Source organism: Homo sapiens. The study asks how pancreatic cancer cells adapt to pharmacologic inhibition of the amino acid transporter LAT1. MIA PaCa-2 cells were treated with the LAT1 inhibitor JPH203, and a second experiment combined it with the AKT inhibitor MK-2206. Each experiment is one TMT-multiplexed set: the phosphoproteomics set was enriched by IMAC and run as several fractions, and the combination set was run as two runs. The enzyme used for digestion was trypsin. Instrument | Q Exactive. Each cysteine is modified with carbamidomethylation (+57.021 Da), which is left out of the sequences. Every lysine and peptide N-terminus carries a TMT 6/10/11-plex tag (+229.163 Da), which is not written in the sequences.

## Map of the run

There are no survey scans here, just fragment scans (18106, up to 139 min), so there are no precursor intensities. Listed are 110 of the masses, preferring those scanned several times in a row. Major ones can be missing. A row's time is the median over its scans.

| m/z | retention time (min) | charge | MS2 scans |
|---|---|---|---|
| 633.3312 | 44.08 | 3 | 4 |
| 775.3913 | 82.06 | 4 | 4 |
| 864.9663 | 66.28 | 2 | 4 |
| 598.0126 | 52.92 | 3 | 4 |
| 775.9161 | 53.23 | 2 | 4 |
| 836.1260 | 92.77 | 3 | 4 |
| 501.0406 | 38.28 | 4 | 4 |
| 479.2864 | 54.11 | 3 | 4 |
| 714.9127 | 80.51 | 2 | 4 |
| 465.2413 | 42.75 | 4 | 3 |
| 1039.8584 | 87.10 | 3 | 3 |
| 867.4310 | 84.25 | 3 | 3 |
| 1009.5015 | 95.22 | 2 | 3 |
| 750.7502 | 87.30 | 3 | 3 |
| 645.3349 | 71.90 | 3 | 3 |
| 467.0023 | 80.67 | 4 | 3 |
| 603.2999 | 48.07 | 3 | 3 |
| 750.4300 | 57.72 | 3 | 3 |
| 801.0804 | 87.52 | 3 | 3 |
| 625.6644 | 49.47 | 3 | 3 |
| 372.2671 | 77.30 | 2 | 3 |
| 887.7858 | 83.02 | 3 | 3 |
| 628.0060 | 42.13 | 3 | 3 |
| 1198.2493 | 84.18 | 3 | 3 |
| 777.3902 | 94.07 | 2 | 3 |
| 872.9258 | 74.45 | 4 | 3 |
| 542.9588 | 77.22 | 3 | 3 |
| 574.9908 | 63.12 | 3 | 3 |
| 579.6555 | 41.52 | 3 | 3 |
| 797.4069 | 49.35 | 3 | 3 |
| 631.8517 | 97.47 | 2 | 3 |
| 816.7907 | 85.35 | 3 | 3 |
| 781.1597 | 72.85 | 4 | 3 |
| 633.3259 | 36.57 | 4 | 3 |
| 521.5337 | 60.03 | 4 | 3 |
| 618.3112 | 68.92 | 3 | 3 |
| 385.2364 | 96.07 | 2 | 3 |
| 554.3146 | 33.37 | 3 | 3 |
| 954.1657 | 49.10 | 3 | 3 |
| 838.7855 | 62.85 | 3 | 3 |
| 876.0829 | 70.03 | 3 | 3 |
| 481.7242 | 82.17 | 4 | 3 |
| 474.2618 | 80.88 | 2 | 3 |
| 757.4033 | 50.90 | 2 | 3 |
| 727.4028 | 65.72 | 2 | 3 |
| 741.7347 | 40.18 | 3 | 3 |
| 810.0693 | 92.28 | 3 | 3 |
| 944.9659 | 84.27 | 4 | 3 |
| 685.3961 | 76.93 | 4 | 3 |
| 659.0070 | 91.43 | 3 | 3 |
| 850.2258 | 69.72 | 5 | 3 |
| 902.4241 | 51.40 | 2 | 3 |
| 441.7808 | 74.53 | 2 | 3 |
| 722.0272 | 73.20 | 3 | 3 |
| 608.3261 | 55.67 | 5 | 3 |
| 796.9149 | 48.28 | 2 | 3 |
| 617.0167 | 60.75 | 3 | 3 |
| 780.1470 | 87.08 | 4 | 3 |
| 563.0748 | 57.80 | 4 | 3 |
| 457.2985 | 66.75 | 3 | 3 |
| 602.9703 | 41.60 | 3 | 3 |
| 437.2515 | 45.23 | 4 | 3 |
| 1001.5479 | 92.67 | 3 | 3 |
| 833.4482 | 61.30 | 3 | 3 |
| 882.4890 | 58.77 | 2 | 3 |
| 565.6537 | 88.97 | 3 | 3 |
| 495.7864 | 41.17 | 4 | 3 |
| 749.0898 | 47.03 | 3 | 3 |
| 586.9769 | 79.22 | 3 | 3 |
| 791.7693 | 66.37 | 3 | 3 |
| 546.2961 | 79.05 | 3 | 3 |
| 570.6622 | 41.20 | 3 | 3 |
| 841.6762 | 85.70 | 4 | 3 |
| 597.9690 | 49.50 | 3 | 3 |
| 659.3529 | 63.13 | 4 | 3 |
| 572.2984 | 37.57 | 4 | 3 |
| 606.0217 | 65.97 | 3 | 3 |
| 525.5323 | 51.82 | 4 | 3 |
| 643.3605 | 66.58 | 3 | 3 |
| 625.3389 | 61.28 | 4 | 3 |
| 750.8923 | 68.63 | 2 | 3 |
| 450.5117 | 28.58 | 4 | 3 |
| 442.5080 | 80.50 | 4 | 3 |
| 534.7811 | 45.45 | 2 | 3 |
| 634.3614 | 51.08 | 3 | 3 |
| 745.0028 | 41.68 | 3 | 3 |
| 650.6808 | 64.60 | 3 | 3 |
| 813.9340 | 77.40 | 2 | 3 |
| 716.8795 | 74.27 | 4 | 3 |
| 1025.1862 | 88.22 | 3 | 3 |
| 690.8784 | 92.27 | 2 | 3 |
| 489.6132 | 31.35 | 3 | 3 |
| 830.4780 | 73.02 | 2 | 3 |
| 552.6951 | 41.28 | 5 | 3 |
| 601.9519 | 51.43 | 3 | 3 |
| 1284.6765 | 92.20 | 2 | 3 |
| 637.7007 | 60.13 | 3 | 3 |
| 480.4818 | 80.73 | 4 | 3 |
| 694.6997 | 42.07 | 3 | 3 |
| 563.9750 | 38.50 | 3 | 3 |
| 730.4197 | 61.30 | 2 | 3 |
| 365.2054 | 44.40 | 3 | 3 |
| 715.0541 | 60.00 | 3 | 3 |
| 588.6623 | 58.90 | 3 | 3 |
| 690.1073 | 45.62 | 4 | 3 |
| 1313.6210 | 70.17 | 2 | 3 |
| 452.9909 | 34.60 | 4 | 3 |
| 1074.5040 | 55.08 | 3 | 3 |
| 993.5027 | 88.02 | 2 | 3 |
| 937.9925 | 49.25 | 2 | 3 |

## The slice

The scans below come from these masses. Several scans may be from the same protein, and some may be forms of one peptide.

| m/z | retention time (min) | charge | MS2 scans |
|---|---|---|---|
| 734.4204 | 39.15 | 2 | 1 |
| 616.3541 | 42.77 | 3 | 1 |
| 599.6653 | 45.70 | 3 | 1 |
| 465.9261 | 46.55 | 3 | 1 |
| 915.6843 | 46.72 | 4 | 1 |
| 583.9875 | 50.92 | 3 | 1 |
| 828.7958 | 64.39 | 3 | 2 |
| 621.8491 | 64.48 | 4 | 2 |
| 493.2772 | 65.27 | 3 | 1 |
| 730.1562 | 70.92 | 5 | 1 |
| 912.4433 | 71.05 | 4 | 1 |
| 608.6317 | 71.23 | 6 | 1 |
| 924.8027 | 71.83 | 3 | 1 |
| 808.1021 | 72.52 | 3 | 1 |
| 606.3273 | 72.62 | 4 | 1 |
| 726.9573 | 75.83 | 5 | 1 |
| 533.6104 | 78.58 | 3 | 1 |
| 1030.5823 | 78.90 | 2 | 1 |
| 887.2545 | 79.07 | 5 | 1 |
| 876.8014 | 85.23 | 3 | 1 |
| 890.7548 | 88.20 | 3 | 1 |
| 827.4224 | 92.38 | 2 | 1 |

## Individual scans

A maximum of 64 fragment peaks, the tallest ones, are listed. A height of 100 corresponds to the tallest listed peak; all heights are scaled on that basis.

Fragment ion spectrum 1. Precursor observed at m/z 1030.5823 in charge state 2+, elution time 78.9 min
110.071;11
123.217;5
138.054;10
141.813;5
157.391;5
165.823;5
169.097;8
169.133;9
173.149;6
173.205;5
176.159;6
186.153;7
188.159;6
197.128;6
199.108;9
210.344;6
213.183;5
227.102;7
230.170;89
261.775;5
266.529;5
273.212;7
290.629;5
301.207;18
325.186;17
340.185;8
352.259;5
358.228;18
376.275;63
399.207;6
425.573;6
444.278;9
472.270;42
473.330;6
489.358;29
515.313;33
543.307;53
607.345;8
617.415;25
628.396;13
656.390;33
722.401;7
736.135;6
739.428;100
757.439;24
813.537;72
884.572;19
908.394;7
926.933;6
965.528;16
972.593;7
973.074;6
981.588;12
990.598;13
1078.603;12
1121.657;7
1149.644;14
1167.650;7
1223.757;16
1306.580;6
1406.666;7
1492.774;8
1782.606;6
Shortlist:
#1 AGNALT(ph)PELAPVQIK (99%)
Source protein: TCF3 fusion partner (TFPT, P0C1Z6)
Peak annotations:
376.275 y1
489.358 y2
617.415 y3
813.537 y5
884.572 y6
1223.757 y9
301.207 b1
358.228 b2
472.270 b3
543.307 b4
656.390 b5
739.428 b6-H3PO4
965.528 b8-H3PO4
1078.603 b9-H3PO4
1149.644 b10-H3PO4
273.212 a1
444.278 a3
515.313 a4
628.396 a5
981.588 parent-H3PO4 2+
169.097 int. AP
169.133 int. PV-CO
197.128 int. PV
199.108 int. PE-CO
227.102 int. PE
325.186 int. PVQ
340.185 int. PEL
607.345 int. PELAPV
230.170 intact tag

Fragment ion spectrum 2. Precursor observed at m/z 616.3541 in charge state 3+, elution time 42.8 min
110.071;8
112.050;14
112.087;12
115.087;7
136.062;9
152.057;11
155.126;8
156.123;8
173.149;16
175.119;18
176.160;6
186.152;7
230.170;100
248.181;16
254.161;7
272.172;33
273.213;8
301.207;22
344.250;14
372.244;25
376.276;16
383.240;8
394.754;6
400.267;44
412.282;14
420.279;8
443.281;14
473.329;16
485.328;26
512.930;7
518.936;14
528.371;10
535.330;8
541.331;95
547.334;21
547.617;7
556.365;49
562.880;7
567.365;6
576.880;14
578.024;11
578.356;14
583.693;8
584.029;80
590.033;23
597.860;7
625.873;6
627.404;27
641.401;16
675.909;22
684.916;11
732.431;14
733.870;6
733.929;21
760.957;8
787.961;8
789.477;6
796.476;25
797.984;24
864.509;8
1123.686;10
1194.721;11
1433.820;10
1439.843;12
Shortlist: unassigned

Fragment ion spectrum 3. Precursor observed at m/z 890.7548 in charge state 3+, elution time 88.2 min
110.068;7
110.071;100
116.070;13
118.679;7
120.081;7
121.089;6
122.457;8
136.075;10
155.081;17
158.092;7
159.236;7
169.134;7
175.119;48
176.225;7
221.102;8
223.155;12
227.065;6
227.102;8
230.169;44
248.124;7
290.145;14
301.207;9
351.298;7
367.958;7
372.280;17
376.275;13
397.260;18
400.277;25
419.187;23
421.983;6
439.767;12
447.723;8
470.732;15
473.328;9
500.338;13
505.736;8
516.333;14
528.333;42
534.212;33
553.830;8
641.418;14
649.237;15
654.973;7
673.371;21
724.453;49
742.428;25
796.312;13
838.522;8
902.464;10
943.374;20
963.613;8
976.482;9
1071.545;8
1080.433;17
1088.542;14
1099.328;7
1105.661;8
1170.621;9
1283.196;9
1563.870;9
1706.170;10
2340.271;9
Shortlist: no confident match

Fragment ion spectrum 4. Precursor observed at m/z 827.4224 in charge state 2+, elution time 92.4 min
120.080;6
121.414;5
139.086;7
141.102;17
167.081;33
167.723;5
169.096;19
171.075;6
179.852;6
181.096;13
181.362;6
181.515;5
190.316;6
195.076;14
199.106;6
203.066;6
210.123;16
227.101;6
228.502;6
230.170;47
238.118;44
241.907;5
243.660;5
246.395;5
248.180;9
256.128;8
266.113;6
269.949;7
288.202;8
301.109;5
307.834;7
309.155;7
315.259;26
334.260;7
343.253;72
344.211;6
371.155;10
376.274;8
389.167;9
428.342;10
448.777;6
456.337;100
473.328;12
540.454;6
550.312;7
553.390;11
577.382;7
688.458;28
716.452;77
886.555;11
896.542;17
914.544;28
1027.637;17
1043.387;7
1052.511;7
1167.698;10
Shortlist:
#1 LLPYPTLAS(ph)PASD (99%)
Source protein: TCF3 fusion partner (TFPT, P0C1Z6)
Peak annotations:
389.167 y4
343.253 b1
456.337 b2
553.390 b3
716.452 b4
914.544 b6
1027.637 b7
203.066 y2-H2O
371.155 y4-H2O
896.542 b6-H2O
1167.698 b9-H3PO4
315.259 a1
428.342 a2
688.458 a4
886.555 a6
141.102 int. PA-CO
169.096 int. PA
181.096 int. PT-H2O
199.106 int. PT
238.118 int. PAS-H2O
256.128 int. PAS
230.170 intact tag

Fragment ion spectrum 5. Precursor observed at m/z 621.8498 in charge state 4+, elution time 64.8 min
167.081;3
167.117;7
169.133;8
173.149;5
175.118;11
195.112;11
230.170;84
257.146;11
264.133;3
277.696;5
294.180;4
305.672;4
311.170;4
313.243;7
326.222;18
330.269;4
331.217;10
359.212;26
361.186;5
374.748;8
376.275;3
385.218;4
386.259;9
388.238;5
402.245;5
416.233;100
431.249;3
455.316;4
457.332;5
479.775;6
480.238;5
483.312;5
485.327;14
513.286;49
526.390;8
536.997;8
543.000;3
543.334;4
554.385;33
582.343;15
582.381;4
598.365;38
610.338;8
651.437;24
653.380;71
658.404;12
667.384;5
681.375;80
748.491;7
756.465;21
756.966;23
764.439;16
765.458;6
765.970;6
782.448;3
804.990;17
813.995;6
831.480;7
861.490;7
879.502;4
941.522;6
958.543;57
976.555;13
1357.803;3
Shortlist:
#1 EGPPAPPPVKPPPS(ph)PVNIR (99%)
Source protein: WAS/WASL-interacting protein family member 2 (WIPF2, Q8TF74)
Peak annotations:
175.118 y1
402.245 y3
598.365 y5
480.238 y8 2+
359.212 b1
416.233 b2
513.286 b3
610.338 b4
681.375 b5
385.218 y3-NH3
667.384 y6-H3PO4
764.439 y7-H3PO4
861.490 y8-H3PO4
431.249 y8-H3PO4 2+
958.543 y9-H3PO4
479.775 y9-H3PO4 2+
658.404 y10-H3PO4 2+
756.465 y12-H3PO4 2+
804.990 y13-H3PO4 2+
331.217 a1
388.238 a2
582.343 a4
653.380 a5
167.117 int. PP-CO
195.112 int. PP
294.180 int. PPV
311.170 int. PVN
455.316 int. KP
457.332 int. VK
554.385 int. PVK
651.437 int. PPVK
748.491 int. PPPVK
230.170 intact tag
756.966 y12-H3PO4 2+ iso1

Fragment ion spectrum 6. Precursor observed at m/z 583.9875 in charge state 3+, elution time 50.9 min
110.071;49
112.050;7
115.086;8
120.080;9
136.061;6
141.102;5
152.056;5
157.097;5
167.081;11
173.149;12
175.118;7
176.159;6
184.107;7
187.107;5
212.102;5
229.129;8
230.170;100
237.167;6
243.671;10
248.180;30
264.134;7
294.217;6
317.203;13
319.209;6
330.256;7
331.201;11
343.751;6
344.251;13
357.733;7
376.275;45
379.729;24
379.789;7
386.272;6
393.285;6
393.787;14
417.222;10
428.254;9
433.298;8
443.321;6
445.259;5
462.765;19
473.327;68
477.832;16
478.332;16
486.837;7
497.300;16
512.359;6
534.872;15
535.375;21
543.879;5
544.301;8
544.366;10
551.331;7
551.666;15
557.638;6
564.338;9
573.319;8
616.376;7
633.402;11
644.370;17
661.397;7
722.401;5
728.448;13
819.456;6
Shortlist:
#1 RQFPPS(ph)PSAPK (99%)
Source protein: Peroxisomal membrane protein PEX14 (PEX14, O75381)
Peak annotations:
376.275 y1
473.327 y2
237.167 y2 2+
544.366 y3
728.448 y5
386.272 b1
661.397 b3
331.201 b3 2+
379.729 b4 2+
428.254 b5 2+
497.300 b2-NH3
644.370 b3-NH3
462.765 b6-H3PO4 2+
633.402 a3
551.331 parent-H3PO4 3+
120.080 imm F
230.170 intact tag

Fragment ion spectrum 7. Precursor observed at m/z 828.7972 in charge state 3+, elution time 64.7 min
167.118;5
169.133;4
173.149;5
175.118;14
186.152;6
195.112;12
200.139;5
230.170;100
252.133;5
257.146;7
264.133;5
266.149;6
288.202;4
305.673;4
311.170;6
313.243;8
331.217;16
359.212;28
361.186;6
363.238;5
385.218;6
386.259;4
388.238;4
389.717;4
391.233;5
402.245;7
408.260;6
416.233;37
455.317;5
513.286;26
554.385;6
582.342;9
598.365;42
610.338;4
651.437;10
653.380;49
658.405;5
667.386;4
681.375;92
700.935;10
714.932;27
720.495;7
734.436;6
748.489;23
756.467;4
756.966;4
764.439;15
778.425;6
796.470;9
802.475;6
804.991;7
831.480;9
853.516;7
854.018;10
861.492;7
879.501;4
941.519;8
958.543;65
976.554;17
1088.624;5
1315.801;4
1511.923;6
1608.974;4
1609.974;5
The same neutral mass as scan 5, in a different charge state and at about the same time. The peaks in common include that scan's b1, b2, b3, b4, b5, y1, y3 and y5.
Shortlist:
#1 EGPPAPPPVKPPPS(ph)PVNIR (99%)
Source protein: WAS/WASL-interacting protein family member 2 (WIPF2, Q8TF74)
Peak annotations:
175.118 y1
288.202 y2
402.245 y3
598.365 y5
359.212 b1
416.233 b2
513.286 b3
610.338 b4
681.375 b5
778.425 b6
714.932 b10 2+
385.218 y3-NH3
667.386 y6-H3PO4
764.439 y7-H3PO4
861.492 y8-H3PO4
958.543 y9-H3PO4
1315.801 y10-H3PO4
658.405 y10-H3PO4 2+
1511.923 y12-H3PO4
756.467 y12-H3PO4 2+
1608.974 y13-H3PO4
804.991 y13-H3PO4 2+
853.516 y14-H3PO4 2+
331.217 a1
388.238 a2
582.342 a4
653.380 a5
167.118 int. PP-CO
195.112 int. PP
252.133 int. GPP
266.149 int. PPA
311.170 int. PVN
391.233 int. PPPV
455.317 int. KP
554.385 int. PVK
651.437 int. PPVK
748.489 int. PPPVK
230.170 intact tag
756.966 y12-H3PO4 2+ iso1
854.018 y14-H3PO4 2+ iso1
1609.974 y13-H3PO4 iso1

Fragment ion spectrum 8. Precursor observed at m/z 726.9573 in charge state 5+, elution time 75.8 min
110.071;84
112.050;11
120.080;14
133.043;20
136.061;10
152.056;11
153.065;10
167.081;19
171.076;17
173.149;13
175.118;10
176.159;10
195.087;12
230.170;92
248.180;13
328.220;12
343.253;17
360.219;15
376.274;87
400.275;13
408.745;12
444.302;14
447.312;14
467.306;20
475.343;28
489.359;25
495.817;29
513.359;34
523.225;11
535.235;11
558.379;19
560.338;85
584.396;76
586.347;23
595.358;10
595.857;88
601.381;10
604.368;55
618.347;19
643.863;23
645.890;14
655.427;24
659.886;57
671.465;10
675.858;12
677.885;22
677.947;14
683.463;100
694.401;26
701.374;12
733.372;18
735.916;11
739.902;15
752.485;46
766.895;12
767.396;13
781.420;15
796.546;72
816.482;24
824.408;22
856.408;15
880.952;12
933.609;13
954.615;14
Shortlist:
#1 LGLAVIHGEAQCTELDMDDGRHS(ph)PPM(ox)VK (99%)
Source protein: Phosphoribosyl pyrophosphate synthase-associated protein 1 (PRPSAP1, Q14558)
Peak annotations:
376.274 y1
475.343 y2
360.219 y4 2+
816.482 y5
408.745 y5 2+
343.253 b1
400.275 b2
513.359 b3
584.396 b4
683.463 b5
796.546 b6
933.609 b7
467.306 b7 2+
495.817 b8 2+
560.338 b9 2+
595.857 b10 2+
659.886 b11 2+
739.902 b12 2+
558.379 y3-CH4SO
604.368 y3-H2O
328.220 y4-CH4SO 2+
752.485 y5-CH4SO
618.347 y9-H3PO4 2+
675.858 y10-H3PO4 2+
733.372 y11-H3PO4 2+
856.408 y13-H3PO4 2+
781.420 b13-H2O 2+
195.087 int. HG
110.071 imm H
133.043 imm C(cam)
230.170 intact tag

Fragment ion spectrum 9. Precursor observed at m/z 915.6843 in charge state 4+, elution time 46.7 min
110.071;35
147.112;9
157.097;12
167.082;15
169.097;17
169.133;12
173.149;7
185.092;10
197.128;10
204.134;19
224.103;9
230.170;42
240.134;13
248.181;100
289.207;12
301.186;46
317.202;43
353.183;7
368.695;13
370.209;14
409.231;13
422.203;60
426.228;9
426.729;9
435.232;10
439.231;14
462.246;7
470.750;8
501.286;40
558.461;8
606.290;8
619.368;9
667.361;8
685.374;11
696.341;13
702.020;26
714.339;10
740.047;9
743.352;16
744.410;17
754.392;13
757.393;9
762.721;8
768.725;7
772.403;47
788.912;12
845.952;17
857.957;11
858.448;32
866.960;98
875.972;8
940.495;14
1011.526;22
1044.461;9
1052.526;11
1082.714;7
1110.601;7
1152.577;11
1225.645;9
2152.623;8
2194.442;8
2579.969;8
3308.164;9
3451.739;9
Shortlist:
#1 SPSPSSPAAVNHHSSSDIS(ph)PVSNESTSSSPGK (15%)
#2 SPSPSSPAAVNHHSSSDISPVSNESTSSS(ph)PGK (15%)
#3 SPSPSSPAAVNHHS(ph)SSDISPVSNESTSSSPGK (5%)
The fragments leave the site open.
Source protein: Peroxisomal membrane protein PEX14 (PEX14, O75381), if the peptide is right
Peak annotations, assuming the first:
317.202 b1
501.286 b3
685.374 b5
772.403 b6
940.495 b8
1011.526 b9
1110.601 b10
696.341 y12-NH3 2+
667.361 b5-H2O
754.392 b6-H2O
289.207 a1
744.410 a6
240.134 int. PAA
110.071 imm H
230.170 intact tag

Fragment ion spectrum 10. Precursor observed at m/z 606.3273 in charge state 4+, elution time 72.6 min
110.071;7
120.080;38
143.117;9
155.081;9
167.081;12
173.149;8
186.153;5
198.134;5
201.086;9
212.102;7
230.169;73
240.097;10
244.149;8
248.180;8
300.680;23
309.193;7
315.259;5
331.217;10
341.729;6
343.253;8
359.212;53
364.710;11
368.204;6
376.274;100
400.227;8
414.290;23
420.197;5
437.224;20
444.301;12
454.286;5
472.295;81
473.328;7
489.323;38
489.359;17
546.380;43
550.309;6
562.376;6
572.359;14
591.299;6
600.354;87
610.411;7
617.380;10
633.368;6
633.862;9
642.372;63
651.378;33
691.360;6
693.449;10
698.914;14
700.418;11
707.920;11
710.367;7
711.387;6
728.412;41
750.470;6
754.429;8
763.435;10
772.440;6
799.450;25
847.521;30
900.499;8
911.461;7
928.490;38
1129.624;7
Shortlist:
#1 ELQQAELPNRS(ph)PGFGIK (99%)
Source protein: Pre-mRNA-processing factor 40 homolog B (PRPF40B, Q6NWY9)
Peak annotations:
376.274 y1
489.359 y2
546.380 y3
693.449 y4
750.470 y5
847.521 y6
691.360 y10 2+
359.212 b1
472.295 b2
600.354 b3
728.412 b4
799.450 b5
928.490 b6
642.372 y10-H3PO4 2+
698.914 y11-H3PO4 2+
763.435 y12-H3PO4 2+
454.286 b2-H2O
711.387 b4-NH3
911.461 b6-NH3
331.217 a1
444.301 a2
572.359 a3
700.418 a4
900.499 a6
155.081 int. PG
201.086 int. AE
212.102 int. PN
368.204 int. PNR
120.080 imm F
230.169 intact tag

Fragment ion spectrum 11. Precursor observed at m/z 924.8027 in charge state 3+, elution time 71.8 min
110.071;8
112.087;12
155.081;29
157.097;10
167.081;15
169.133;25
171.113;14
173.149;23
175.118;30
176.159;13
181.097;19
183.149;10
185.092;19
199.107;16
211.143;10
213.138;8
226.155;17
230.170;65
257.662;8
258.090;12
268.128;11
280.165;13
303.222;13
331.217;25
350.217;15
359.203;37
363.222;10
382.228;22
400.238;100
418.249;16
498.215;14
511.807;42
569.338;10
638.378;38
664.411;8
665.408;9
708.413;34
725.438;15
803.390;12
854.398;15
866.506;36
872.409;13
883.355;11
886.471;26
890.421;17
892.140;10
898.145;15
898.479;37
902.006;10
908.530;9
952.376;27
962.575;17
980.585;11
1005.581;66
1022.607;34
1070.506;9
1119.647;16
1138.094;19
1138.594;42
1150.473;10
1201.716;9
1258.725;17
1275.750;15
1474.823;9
Shortlist:
#1 TS(ph)PCQSPTISEGPVPSLPIRPSR (85%)
Source protein: Synaptojanin-1 (SYNJ1, O43426)
Peak annotations:
175.118 y1
359.203 y3
725.438 y6
363.222 y6 2+
1022.607 y9
511.807 y9 2+
1275.750 y12
638.378 y12 2+
902.006 y17 2+
1138.094 y21 2+
331.217 b1
498.215 b2
883.355 b5
708.413 y6-NH3
908.530 y8-NH3
1005.581 y9-NH3
1258.725 y12-NH3
400.238 b2-H3PO4
872.409 b6-H3PO4
952.376 b6-H2O
1070.506 b8-H3PO4
1150.473 b8-H2O
303.222 a1
892.140 parent-H3PO4 3+
155.081 int. GP
157.097 int. SP-CO
167.081 int. SP-H2O
171.113 int. PT-CO
181.097 int. PT-H2O
183.149 int. LP-CO
185.092 int. SP
199.107 int. PT
211.143 int. LP
258.090 int. PC
664.411 int. PSLPIR
112.087 imm R-NH3
230.170 intact tag
1138.594 y21 2+ iso1

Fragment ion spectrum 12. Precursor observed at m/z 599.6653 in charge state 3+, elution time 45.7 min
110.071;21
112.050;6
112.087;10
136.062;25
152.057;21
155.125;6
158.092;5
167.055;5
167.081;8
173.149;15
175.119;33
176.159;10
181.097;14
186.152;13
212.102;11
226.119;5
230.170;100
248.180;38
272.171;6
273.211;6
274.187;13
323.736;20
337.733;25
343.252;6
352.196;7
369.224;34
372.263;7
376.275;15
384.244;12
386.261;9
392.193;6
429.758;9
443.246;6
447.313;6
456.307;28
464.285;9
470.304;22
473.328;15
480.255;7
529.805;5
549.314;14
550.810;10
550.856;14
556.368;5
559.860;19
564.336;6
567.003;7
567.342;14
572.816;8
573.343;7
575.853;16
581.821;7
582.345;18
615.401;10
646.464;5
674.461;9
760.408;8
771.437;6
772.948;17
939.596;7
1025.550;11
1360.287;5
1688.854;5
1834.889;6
Shortlist:
#1 SKPPAPNPT(ph)PPR (99%)
Source protein: Dual specificity mitogen-activated protein kinase kinase 3 (MAP2K3, P46734)
Peak annotations:
175.119 y1
272.171 y2
369.224 y3
674.461 b2
337.733 b2 2+
386.261 b3 2+
939.596 b5
470.304 b5 2+
575.853 b7 2+
158.092 y1-NH3
352.196 y3-NH3
549.314 y5-H3PO4
760.408 y7-H3PO4
1025.550 y10-H3PO4
567.342 b7-NH3 2+
646.464 a2
567.003 parent-H3PO4 3+
112.087 imm R-NH3
230.170 intact tag

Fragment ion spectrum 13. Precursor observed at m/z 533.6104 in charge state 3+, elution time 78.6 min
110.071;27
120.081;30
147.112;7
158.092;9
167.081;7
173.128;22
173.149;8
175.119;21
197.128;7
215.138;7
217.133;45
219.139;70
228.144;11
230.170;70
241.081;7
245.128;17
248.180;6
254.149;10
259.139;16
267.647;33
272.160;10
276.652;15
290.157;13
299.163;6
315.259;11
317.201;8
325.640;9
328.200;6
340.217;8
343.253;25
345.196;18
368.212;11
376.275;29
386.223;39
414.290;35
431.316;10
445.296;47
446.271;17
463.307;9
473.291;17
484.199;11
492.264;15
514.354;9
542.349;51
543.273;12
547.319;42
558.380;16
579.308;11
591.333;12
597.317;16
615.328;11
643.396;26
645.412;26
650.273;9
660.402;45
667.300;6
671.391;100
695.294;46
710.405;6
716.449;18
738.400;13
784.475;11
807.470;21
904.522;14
Shortlist:
#1 SS(ph)PNPFITGLTR (98%)
Source protein: Synaptojanin-1 (SYNJ1, O43426)
Peak annotations:
175.119 y1
446.271 y4
547.319 y5
660.402 y6
807.470 y7
904.522 y8
317.201 b1
484.199 b2
695.294 b4
158.092 y1-NH3
259.139 y2-NH3
386.223 b2-H3PO4
597.317 b4-H3PO4
667.300 a4
254.149 int. ITG-H2O
272.160 int. ITG
120.081 imm F
230.170 intact tag

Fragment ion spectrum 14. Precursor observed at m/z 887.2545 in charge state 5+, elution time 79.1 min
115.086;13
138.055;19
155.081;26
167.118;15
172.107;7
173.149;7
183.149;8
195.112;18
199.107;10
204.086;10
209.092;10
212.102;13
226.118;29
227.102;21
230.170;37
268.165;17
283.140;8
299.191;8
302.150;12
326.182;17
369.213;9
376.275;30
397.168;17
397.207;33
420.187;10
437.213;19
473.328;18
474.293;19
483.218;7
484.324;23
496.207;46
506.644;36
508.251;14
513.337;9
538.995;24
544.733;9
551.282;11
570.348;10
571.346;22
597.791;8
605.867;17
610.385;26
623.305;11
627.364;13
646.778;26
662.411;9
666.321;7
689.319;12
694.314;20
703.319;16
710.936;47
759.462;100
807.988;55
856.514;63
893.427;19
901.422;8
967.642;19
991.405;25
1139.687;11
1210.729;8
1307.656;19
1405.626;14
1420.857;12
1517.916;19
Shortlist:
#1 S(ph)PSHSGEPFGLPGLEPEPGGPQAGEPPPPLAGDKPHK (85%)
Source protein: Zinc finger protein 48 (ZNF48, Q96MX3)
Peak annotations:
376.275 y1
513.337 y2
610.385 y3
967.642 y4
484.324 y4 2+
1139.687 y6
570.348 y6 2+
1210.729 y7
605.867 y7 2+
662.411 y8 2+
1420.857 y9
710.936 y9 2+
474.293 y9 3+
1517.916 y10
759.462 y10 2+
506.644 y10 3+
807.988 y11 2+
538.995 y11 3+
856.514 y12 2+
571.346 y12 3+
397.168 b1
991.405 b7
496.207 b7 2+
544.733 b8 2+
646.778 b10 2+
1405.626 b11
703.319 b11 2+
901.422 b15 2+
893.427 b7-H3PO4
597.791 b10-H3PO4 2+
1307.656 b11-H3PO4
694.314 b11-H2O 2+
155.081 int. PG
167.118 int. PP-CO
195.112 int. PP
199.107 int. EP-CO
209.092 int. EP-H2O
212.102 int. PGG
226.118 int. PQ
227.102 int. EP
268.165 int. GLP
283.140 int. GPQ
302.150 int. PFG
397.207 int. PGLE
437.213 int. PGGPQ
483.218 int. PQAGE
508.251 int. PGGPQA
551.282 int. PPLAGD
623.305 int. PGLEPE
627.364 int. GDKP
230.170 intact tag

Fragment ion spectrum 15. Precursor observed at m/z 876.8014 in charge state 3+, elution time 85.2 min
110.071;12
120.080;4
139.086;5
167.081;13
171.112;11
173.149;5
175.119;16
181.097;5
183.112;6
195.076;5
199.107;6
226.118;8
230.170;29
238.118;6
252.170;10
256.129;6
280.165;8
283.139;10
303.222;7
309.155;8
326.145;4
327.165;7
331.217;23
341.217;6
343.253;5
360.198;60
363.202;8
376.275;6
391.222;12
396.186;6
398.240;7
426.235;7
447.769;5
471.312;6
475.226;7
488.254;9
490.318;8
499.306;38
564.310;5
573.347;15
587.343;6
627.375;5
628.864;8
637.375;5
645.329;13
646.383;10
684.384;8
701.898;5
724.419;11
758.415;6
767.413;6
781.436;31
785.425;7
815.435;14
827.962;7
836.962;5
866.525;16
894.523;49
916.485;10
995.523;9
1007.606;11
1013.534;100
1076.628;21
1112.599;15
Shortlist:
#1 EEPVTIS(ph)PFPSLQPLGHNK (70%)
#2 EEPVTISPFPS(ph)LQPLGHNK (15%)
The fragments leave the site open.
Source protein: Synaptojanin-1 (SYNJ1, O43426)
Peak annotations, assuming the first:
376.275 y1
490.318 y2
627.375 y3
894.523 y6
447.769 y6 2+
488.254 b2
684.384 b4
785.425 b5
1013.534 y16-H2O 2+
767.413 b5-H2O
331.217 a1
426.235 int. PSLQ
110.071 imm H
120.080 imm F
230.170 intact tag

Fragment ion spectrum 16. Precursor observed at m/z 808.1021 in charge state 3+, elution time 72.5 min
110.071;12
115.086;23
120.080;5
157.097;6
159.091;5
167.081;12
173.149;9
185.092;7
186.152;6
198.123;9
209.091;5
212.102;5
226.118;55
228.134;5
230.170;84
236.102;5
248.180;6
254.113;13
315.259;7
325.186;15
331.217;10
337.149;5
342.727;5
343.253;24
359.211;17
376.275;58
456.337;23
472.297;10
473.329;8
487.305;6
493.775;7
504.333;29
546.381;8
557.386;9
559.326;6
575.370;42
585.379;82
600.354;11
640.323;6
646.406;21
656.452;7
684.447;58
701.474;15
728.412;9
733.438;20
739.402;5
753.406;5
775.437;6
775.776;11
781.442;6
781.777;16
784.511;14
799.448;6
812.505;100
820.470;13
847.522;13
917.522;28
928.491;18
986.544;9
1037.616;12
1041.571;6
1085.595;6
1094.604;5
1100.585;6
Same neutral mass as scan 10, at another charge and at about the same time. The peaks in common include that scan's b2, b3, b4, b5, b6, y1, y3 and y6.
Shortlist:
#1 ELQQAELPNRS(ph)PGFGIK (99%)
Source protein: Pre-mRNA-processing factor 40 homolog B (PRPF40B, Q6NWY9)
Peak annotations:
376.275 y1
546.381 y3
847.522 y6
359.211 b1
472.297 b2
600.354 b3
728.412 b4
799.448 b5
928.491 b6
1041.571 b7
733.438 y5-NH3
781.442 b5-H2O
739.402 b11-H3PO4 2+
331.217 a1
775.437 parent-H3PO4 3+
120.080 imm F
230.170 intact tag
775.776 parent-H3PO4 3+ iso1

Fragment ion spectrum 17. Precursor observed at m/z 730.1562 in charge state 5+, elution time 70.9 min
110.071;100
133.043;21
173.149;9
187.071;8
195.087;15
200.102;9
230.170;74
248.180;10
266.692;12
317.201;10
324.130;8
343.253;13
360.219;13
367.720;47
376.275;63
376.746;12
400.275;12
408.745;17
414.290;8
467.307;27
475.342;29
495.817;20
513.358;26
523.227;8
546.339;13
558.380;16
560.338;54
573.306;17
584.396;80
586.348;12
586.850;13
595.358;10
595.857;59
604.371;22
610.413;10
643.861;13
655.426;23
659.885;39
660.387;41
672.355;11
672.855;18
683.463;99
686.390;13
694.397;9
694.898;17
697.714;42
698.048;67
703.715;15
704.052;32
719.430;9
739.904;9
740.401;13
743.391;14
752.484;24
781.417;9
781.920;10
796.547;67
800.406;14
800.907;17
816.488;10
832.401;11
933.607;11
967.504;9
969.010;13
Compared with scan 8, this peptide measures about 15.99 Da heavier. The peaks in common include that scan's b10 2+, b11 2+, b12 2+, y1, y2, y4 2+, y5 and y5 2+.
Shortlist:
#1 LGLAVIHGEAQCTELDM(ox)DDGRHS(ph)PPM(ox)VK (70%)
#2 LGLAVIHGEAQCT(ph)ELDM(ox)DDGRHSPPM(ox)VK (30%)
The fragments leave the site open.
Source protein: Phosphoribosyl pyrophosphate synthase-associated protein 1 (PRPSAP1, Q14558)
Peak annotations, assuming the first:
376.275 y1
475.342 y2
719.430 y4
360.219 y4 2+
816.488 y5
408.745 y5 2+
343.253 b1
400.275 b2
513.358 b3
584.396 b4
683.463 b5
796.547 b6
933.607 b7
467.307 b7 2+
495.817 b8 2+
560.338 b9 2+
595.857 b10 2+
659.885 b11 2+
739.904 b12 2+
969.010 b16 2+
558.380 y3-CH4SO
604.371 y3-H2O
752.484 y5-CH4SO
376.746 y5-CH4SO 2+
586.850 b10-H2O 2+
781.417 b13-H2O 2+
187.071 int. GE
195.087 int. HG
200.102 int. AQ
324.130 int. HGE
110.071 imm H
133.043 imm C(cam)
230.170 intact tag
660.387 b11 2+ iso1
740.401 b12 2+ iso1
781.920 b13-H2O 2+ iso1

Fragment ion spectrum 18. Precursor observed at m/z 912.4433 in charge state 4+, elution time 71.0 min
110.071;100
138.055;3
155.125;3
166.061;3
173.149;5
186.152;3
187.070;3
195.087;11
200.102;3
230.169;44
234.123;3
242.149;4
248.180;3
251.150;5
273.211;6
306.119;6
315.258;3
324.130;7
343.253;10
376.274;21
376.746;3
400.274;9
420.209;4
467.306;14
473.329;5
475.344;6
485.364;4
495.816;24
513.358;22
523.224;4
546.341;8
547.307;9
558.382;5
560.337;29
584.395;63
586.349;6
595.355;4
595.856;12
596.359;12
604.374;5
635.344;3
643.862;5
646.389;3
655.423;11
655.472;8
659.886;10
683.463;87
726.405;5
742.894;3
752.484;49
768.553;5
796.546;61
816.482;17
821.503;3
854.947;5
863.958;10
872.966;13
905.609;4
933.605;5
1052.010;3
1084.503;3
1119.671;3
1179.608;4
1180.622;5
Relative to scan 8, the neutral mass is about 15.99 Da heavier. The peaks in common include that scan's b7 2+, b8 2+, b9 2+, b10 2+, b11 2+, y1, y2 and y5.
Shortlist:
#1 LGLAVIHGEAQCTELDM(ox)DDGRHS(ph)PPM(ox)VK (95%)
Source protein: Phosphoribosyl pyrophosphate synthase-associated protein 1 (PRPSAP1, Q14558)
Peak annotations:
376.274 y1
475.344 y2
816.482 y5
343.253 b1
400.274 b2
513.358 b3
584.395 b4
683.463 b5
796.546 b6
933.605 b7
467.306 b7 2+
495.816 b8 2+
1119.671 b9
560.337 b9 2+
595.856 b10 2+
659.886 b11 2+
854.947 b14 2+
558.382 y3-CH4SO
752.484 y5-CH4SO
315.258 a1
485.364 a3
655.472 a5
768.553 a6
905.609 a7
187.070 int. GE
195.087 int. HG
200.102 int. AQ
242.149 int. GLA
251.150 int. IH
306.119 int. HGE-H2O
324.130 int. HGE
110.071 imm H
230.169 intact tag
596.359 b10 2+ iso1

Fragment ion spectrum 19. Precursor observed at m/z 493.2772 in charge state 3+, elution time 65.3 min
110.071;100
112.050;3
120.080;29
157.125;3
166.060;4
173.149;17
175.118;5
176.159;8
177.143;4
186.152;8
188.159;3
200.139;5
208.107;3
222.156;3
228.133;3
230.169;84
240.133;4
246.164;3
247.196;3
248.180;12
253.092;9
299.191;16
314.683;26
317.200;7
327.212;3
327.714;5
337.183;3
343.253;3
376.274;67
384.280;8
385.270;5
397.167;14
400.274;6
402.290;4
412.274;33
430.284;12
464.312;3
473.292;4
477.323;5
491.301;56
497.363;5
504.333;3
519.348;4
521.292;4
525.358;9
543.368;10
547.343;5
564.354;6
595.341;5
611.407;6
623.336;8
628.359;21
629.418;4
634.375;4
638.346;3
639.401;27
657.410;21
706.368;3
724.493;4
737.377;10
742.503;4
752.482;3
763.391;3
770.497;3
Shortlist:
#1 S(ph)LLNIHDK (99%)
Source protein: Coiled-coil domain-containing protein 14 (CCDC14, Q49A88)
Peak annotations:
376.274 y1
491.301 y2
628.359 y3
314.683 y3 2+
397.167 b1
623.336 b3
737.377 b4
473.292 y2-H2O
412.274 b2-H3PO4
525.358 b3-H3PO4
639.401 b4-H3PO4
752.482 b5-H3PO4
595.341 a3
200.139 int. LN-CO
228.133 int. LN
253.092 int. HD
110.071 imm H
230.169 intact tag

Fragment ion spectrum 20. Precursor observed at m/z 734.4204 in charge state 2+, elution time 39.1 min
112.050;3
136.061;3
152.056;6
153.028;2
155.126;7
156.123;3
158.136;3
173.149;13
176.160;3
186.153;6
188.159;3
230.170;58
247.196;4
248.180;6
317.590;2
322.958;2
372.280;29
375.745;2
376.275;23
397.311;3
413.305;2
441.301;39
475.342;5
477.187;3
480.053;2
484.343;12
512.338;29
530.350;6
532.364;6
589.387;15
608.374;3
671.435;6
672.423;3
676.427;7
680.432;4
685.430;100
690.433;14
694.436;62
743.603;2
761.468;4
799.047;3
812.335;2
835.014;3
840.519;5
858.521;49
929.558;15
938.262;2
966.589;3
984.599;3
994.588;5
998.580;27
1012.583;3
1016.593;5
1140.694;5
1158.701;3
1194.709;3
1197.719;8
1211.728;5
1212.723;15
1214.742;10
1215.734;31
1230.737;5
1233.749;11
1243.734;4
Shortlist: unassigned

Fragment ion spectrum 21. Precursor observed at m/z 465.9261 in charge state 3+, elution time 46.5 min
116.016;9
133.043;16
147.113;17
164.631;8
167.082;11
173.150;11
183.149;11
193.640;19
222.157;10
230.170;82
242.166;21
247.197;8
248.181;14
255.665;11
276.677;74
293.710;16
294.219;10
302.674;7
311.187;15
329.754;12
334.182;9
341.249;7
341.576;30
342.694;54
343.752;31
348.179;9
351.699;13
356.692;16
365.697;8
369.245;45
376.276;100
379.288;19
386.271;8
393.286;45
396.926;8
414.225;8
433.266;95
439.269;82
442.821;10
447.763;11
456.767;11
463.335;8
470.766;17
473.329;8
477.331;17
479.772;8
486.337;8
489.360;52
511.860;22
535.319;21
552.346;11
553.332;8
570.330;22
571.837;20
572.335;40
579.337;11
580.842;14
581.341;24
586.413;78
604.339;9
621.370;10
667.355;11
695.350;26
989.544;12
Shortlist:
#1 RPS(ph)CPLK (99%)
Source protein: Ras association domain-containing protein 4 (RASSF4, Q9H2L5)
Peak annotations:
376.276 y1
489.360 y2
586.413 y3
293.710 y3 2+
386.271 b1
193.640 b1 2+
242.166 b2 2+
456.767 y6-H3PO4 2+
552.346 b3-H3PO4
276.677 b3-H3PO4 2+
356.692 b4-H3PO4 2+
433.266 parent-H3PO4 3+
133.043 imm C(cam)
230.170 intact tag

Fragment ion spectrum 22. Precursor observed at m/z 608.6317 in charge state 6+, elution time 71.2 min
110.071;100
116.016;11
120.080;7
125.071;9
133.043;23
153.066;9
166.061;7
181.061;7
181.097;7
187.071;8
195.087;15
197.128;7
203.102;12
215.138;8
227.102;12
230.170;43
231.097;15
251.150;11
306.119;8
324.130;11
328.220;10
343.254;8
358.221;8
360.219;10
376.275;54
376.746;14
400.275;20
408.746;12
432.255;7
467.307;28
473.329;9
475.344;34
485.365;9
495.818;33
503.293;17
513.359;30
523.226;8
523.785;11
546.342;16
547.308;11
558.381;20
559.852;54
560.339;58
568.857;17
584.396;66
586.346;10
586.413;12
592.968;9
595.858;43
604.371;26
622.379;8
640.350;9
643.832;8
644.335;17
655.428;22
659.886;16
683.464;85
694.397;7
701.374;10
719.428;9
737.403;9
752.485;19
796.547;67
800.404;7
Same neutral mass as scan 18, in a different charge state and at about the same time. Recurring here: that scan's b6, b7 2+, b8 2+, b9 2+, b10 2+, b11 2+, y1 and y2.
Shortlist:
#1 LGLAVIHGEAQCTELDM(ox)DDGRHS(ph)PPM(ox)VK (60%)
#2 LGLAVIHGEAQCT(ph)ELDM(ox)DDGRHSPPM(ox)VK (35%)
The fragments leave the site open.
Source protein: Phosphoribosyl pyrophosphate synthase-associated protein 1 (PRPSAP1, Q14558)
Peak annotations, assuming the first:
376.275 y1
475.344 y2
622.379 y3
719.428 y4
360.219 y4 2+
408.746 y5 2+
343.254 b1
400.275 b2
513.359 b3
584.396 b4
683.464 b5
796.547 b6
467.307 b7 2+
495.818 b8 2+
560.339 b9 2+
595.858 b10 2+
659.886 b11 2+
558.381 y3-CH4SO
604.371 y3-H2O
328.220 y4-CH4SO 2+
752.485 y5-CH4SO
376.746 y5-CH4SO 2+
485.365 a3
187.071 int. GE
195.087 int. HG
203.102 int. TE-CO
231.097 int. TE
251.150 int. IH
306.119 int. HGE-H2O
324.130 int. HGE
110.071 imm H
133.043 imm C(cam)
230.170 intact tag

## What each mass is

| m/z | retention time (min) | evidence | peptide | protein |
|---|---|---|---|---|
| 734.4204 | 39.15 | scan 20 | unassigned | - |
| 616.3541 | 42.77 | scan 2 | unassigned | - |
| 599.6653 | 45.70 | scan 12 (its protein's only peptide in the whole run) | SKPPAPNPT(ph)PPR | MAP2K3 (rests on one peptide) |
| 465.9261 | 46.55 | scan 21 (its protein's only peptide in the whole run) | RPS(ph)CPLK | RASSF4 (rests on one peptide) |
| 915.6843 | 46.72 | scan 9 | SPSPSSPAAVNHHSSSDIS(ph)PVSNESTSSSPGK (only a guess) | PEX14, if the peptide is right |
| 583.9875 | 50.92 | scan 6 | RQFPPS(ph)PSAPK | PEX14 |
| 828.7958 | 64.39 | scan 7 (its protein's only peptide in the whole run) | EGPPAPPPVKPPPS(ph)PVNIR | WIPF2 (rests on one peptide) |
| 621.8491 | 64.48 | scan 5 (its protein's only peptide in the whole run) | EGPPAPPPVKPPPS(ph)PVNIR | WIPF2 (rests on one peptide) |
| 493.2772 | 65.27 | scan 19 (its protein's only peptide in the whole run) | S(ph)LLNIHDK | CCDC14 (rests on one peptide) |
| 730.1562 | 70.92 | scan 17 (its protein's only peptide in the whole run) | LGLAVIHGEAQCTELDM(ox)DDGRHS(ph)PPM(ox)VK (site uncertain) | PRPSAP1 (rests on one peptide) |
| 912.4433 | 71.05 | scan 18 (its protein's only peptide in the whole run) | LGLAVIHGEAQCTELDM(ox)DDGRHS(ph)PPM(ox)VK | PRPSAP1 (rests on one peptide) |
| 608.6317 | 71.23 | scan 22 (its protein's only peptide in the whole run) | LGLAVIHGEAQCTELDM(ox)DDGRHS(ph)PPM(ox)VK (site uncertain) | PRPSAP1 (rests on one peptide) |
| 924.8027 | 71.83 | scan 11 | TS(ph)PCQSPTISEGPVPSLPIRPSR | SYNJ1 |
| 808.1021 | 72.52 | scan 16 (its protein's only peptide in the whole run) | ELQQAELPNRS(ph)PGFGIK | PRPF40B (rests on one peptide) |
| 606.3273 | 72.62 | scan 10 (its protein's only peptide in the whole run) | ELQQAELPNRS(ph)PGFGIK | PRPF40B (rests on one peptide) |
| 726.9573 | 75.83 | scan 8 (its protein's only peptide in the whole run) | LGLAVIHGEAQCTELDMDDGRHS(ph)PPM(ox)VK | PRPSAP1 (rests on one peptide) |
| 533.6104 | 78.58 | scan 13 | SS(ph)PNPFITGLTR | SYNJ1 |
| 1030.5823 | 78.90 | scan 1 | AGNALT(ph)PELAPVQIK | TFPT |
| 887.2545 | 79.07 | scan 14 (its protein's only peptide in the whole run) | S(ph)PSHSGEPFGLPGLEPEPGGPQAGEPPPPLAGDKPHK | ZNF48 (rests on one peptide) |
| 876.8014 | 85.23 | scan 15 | EEPVTIS(ph)PFPSLQPLGHNK (site uncertain) | SYNJ1 |
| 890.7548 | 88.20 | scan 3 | unassigned | - |
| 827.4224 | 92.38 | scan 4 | LLPYPTLAS(ph)PASD | TFPT |

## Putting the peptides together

- Scans 1 and 4: 2 peptides of TCF3 fusion partner (TFPT, P0C1Z6). These scans cover residues 202-216 and 241-253 of its 253 residues.
- Scans 11, 13 and 15: 3 peptides of Synaptojanin-1 (SYNJ1, O43426). These scans cover residues 1048-1070, 1391-1402 and 1433-1451 of its 1573 residues.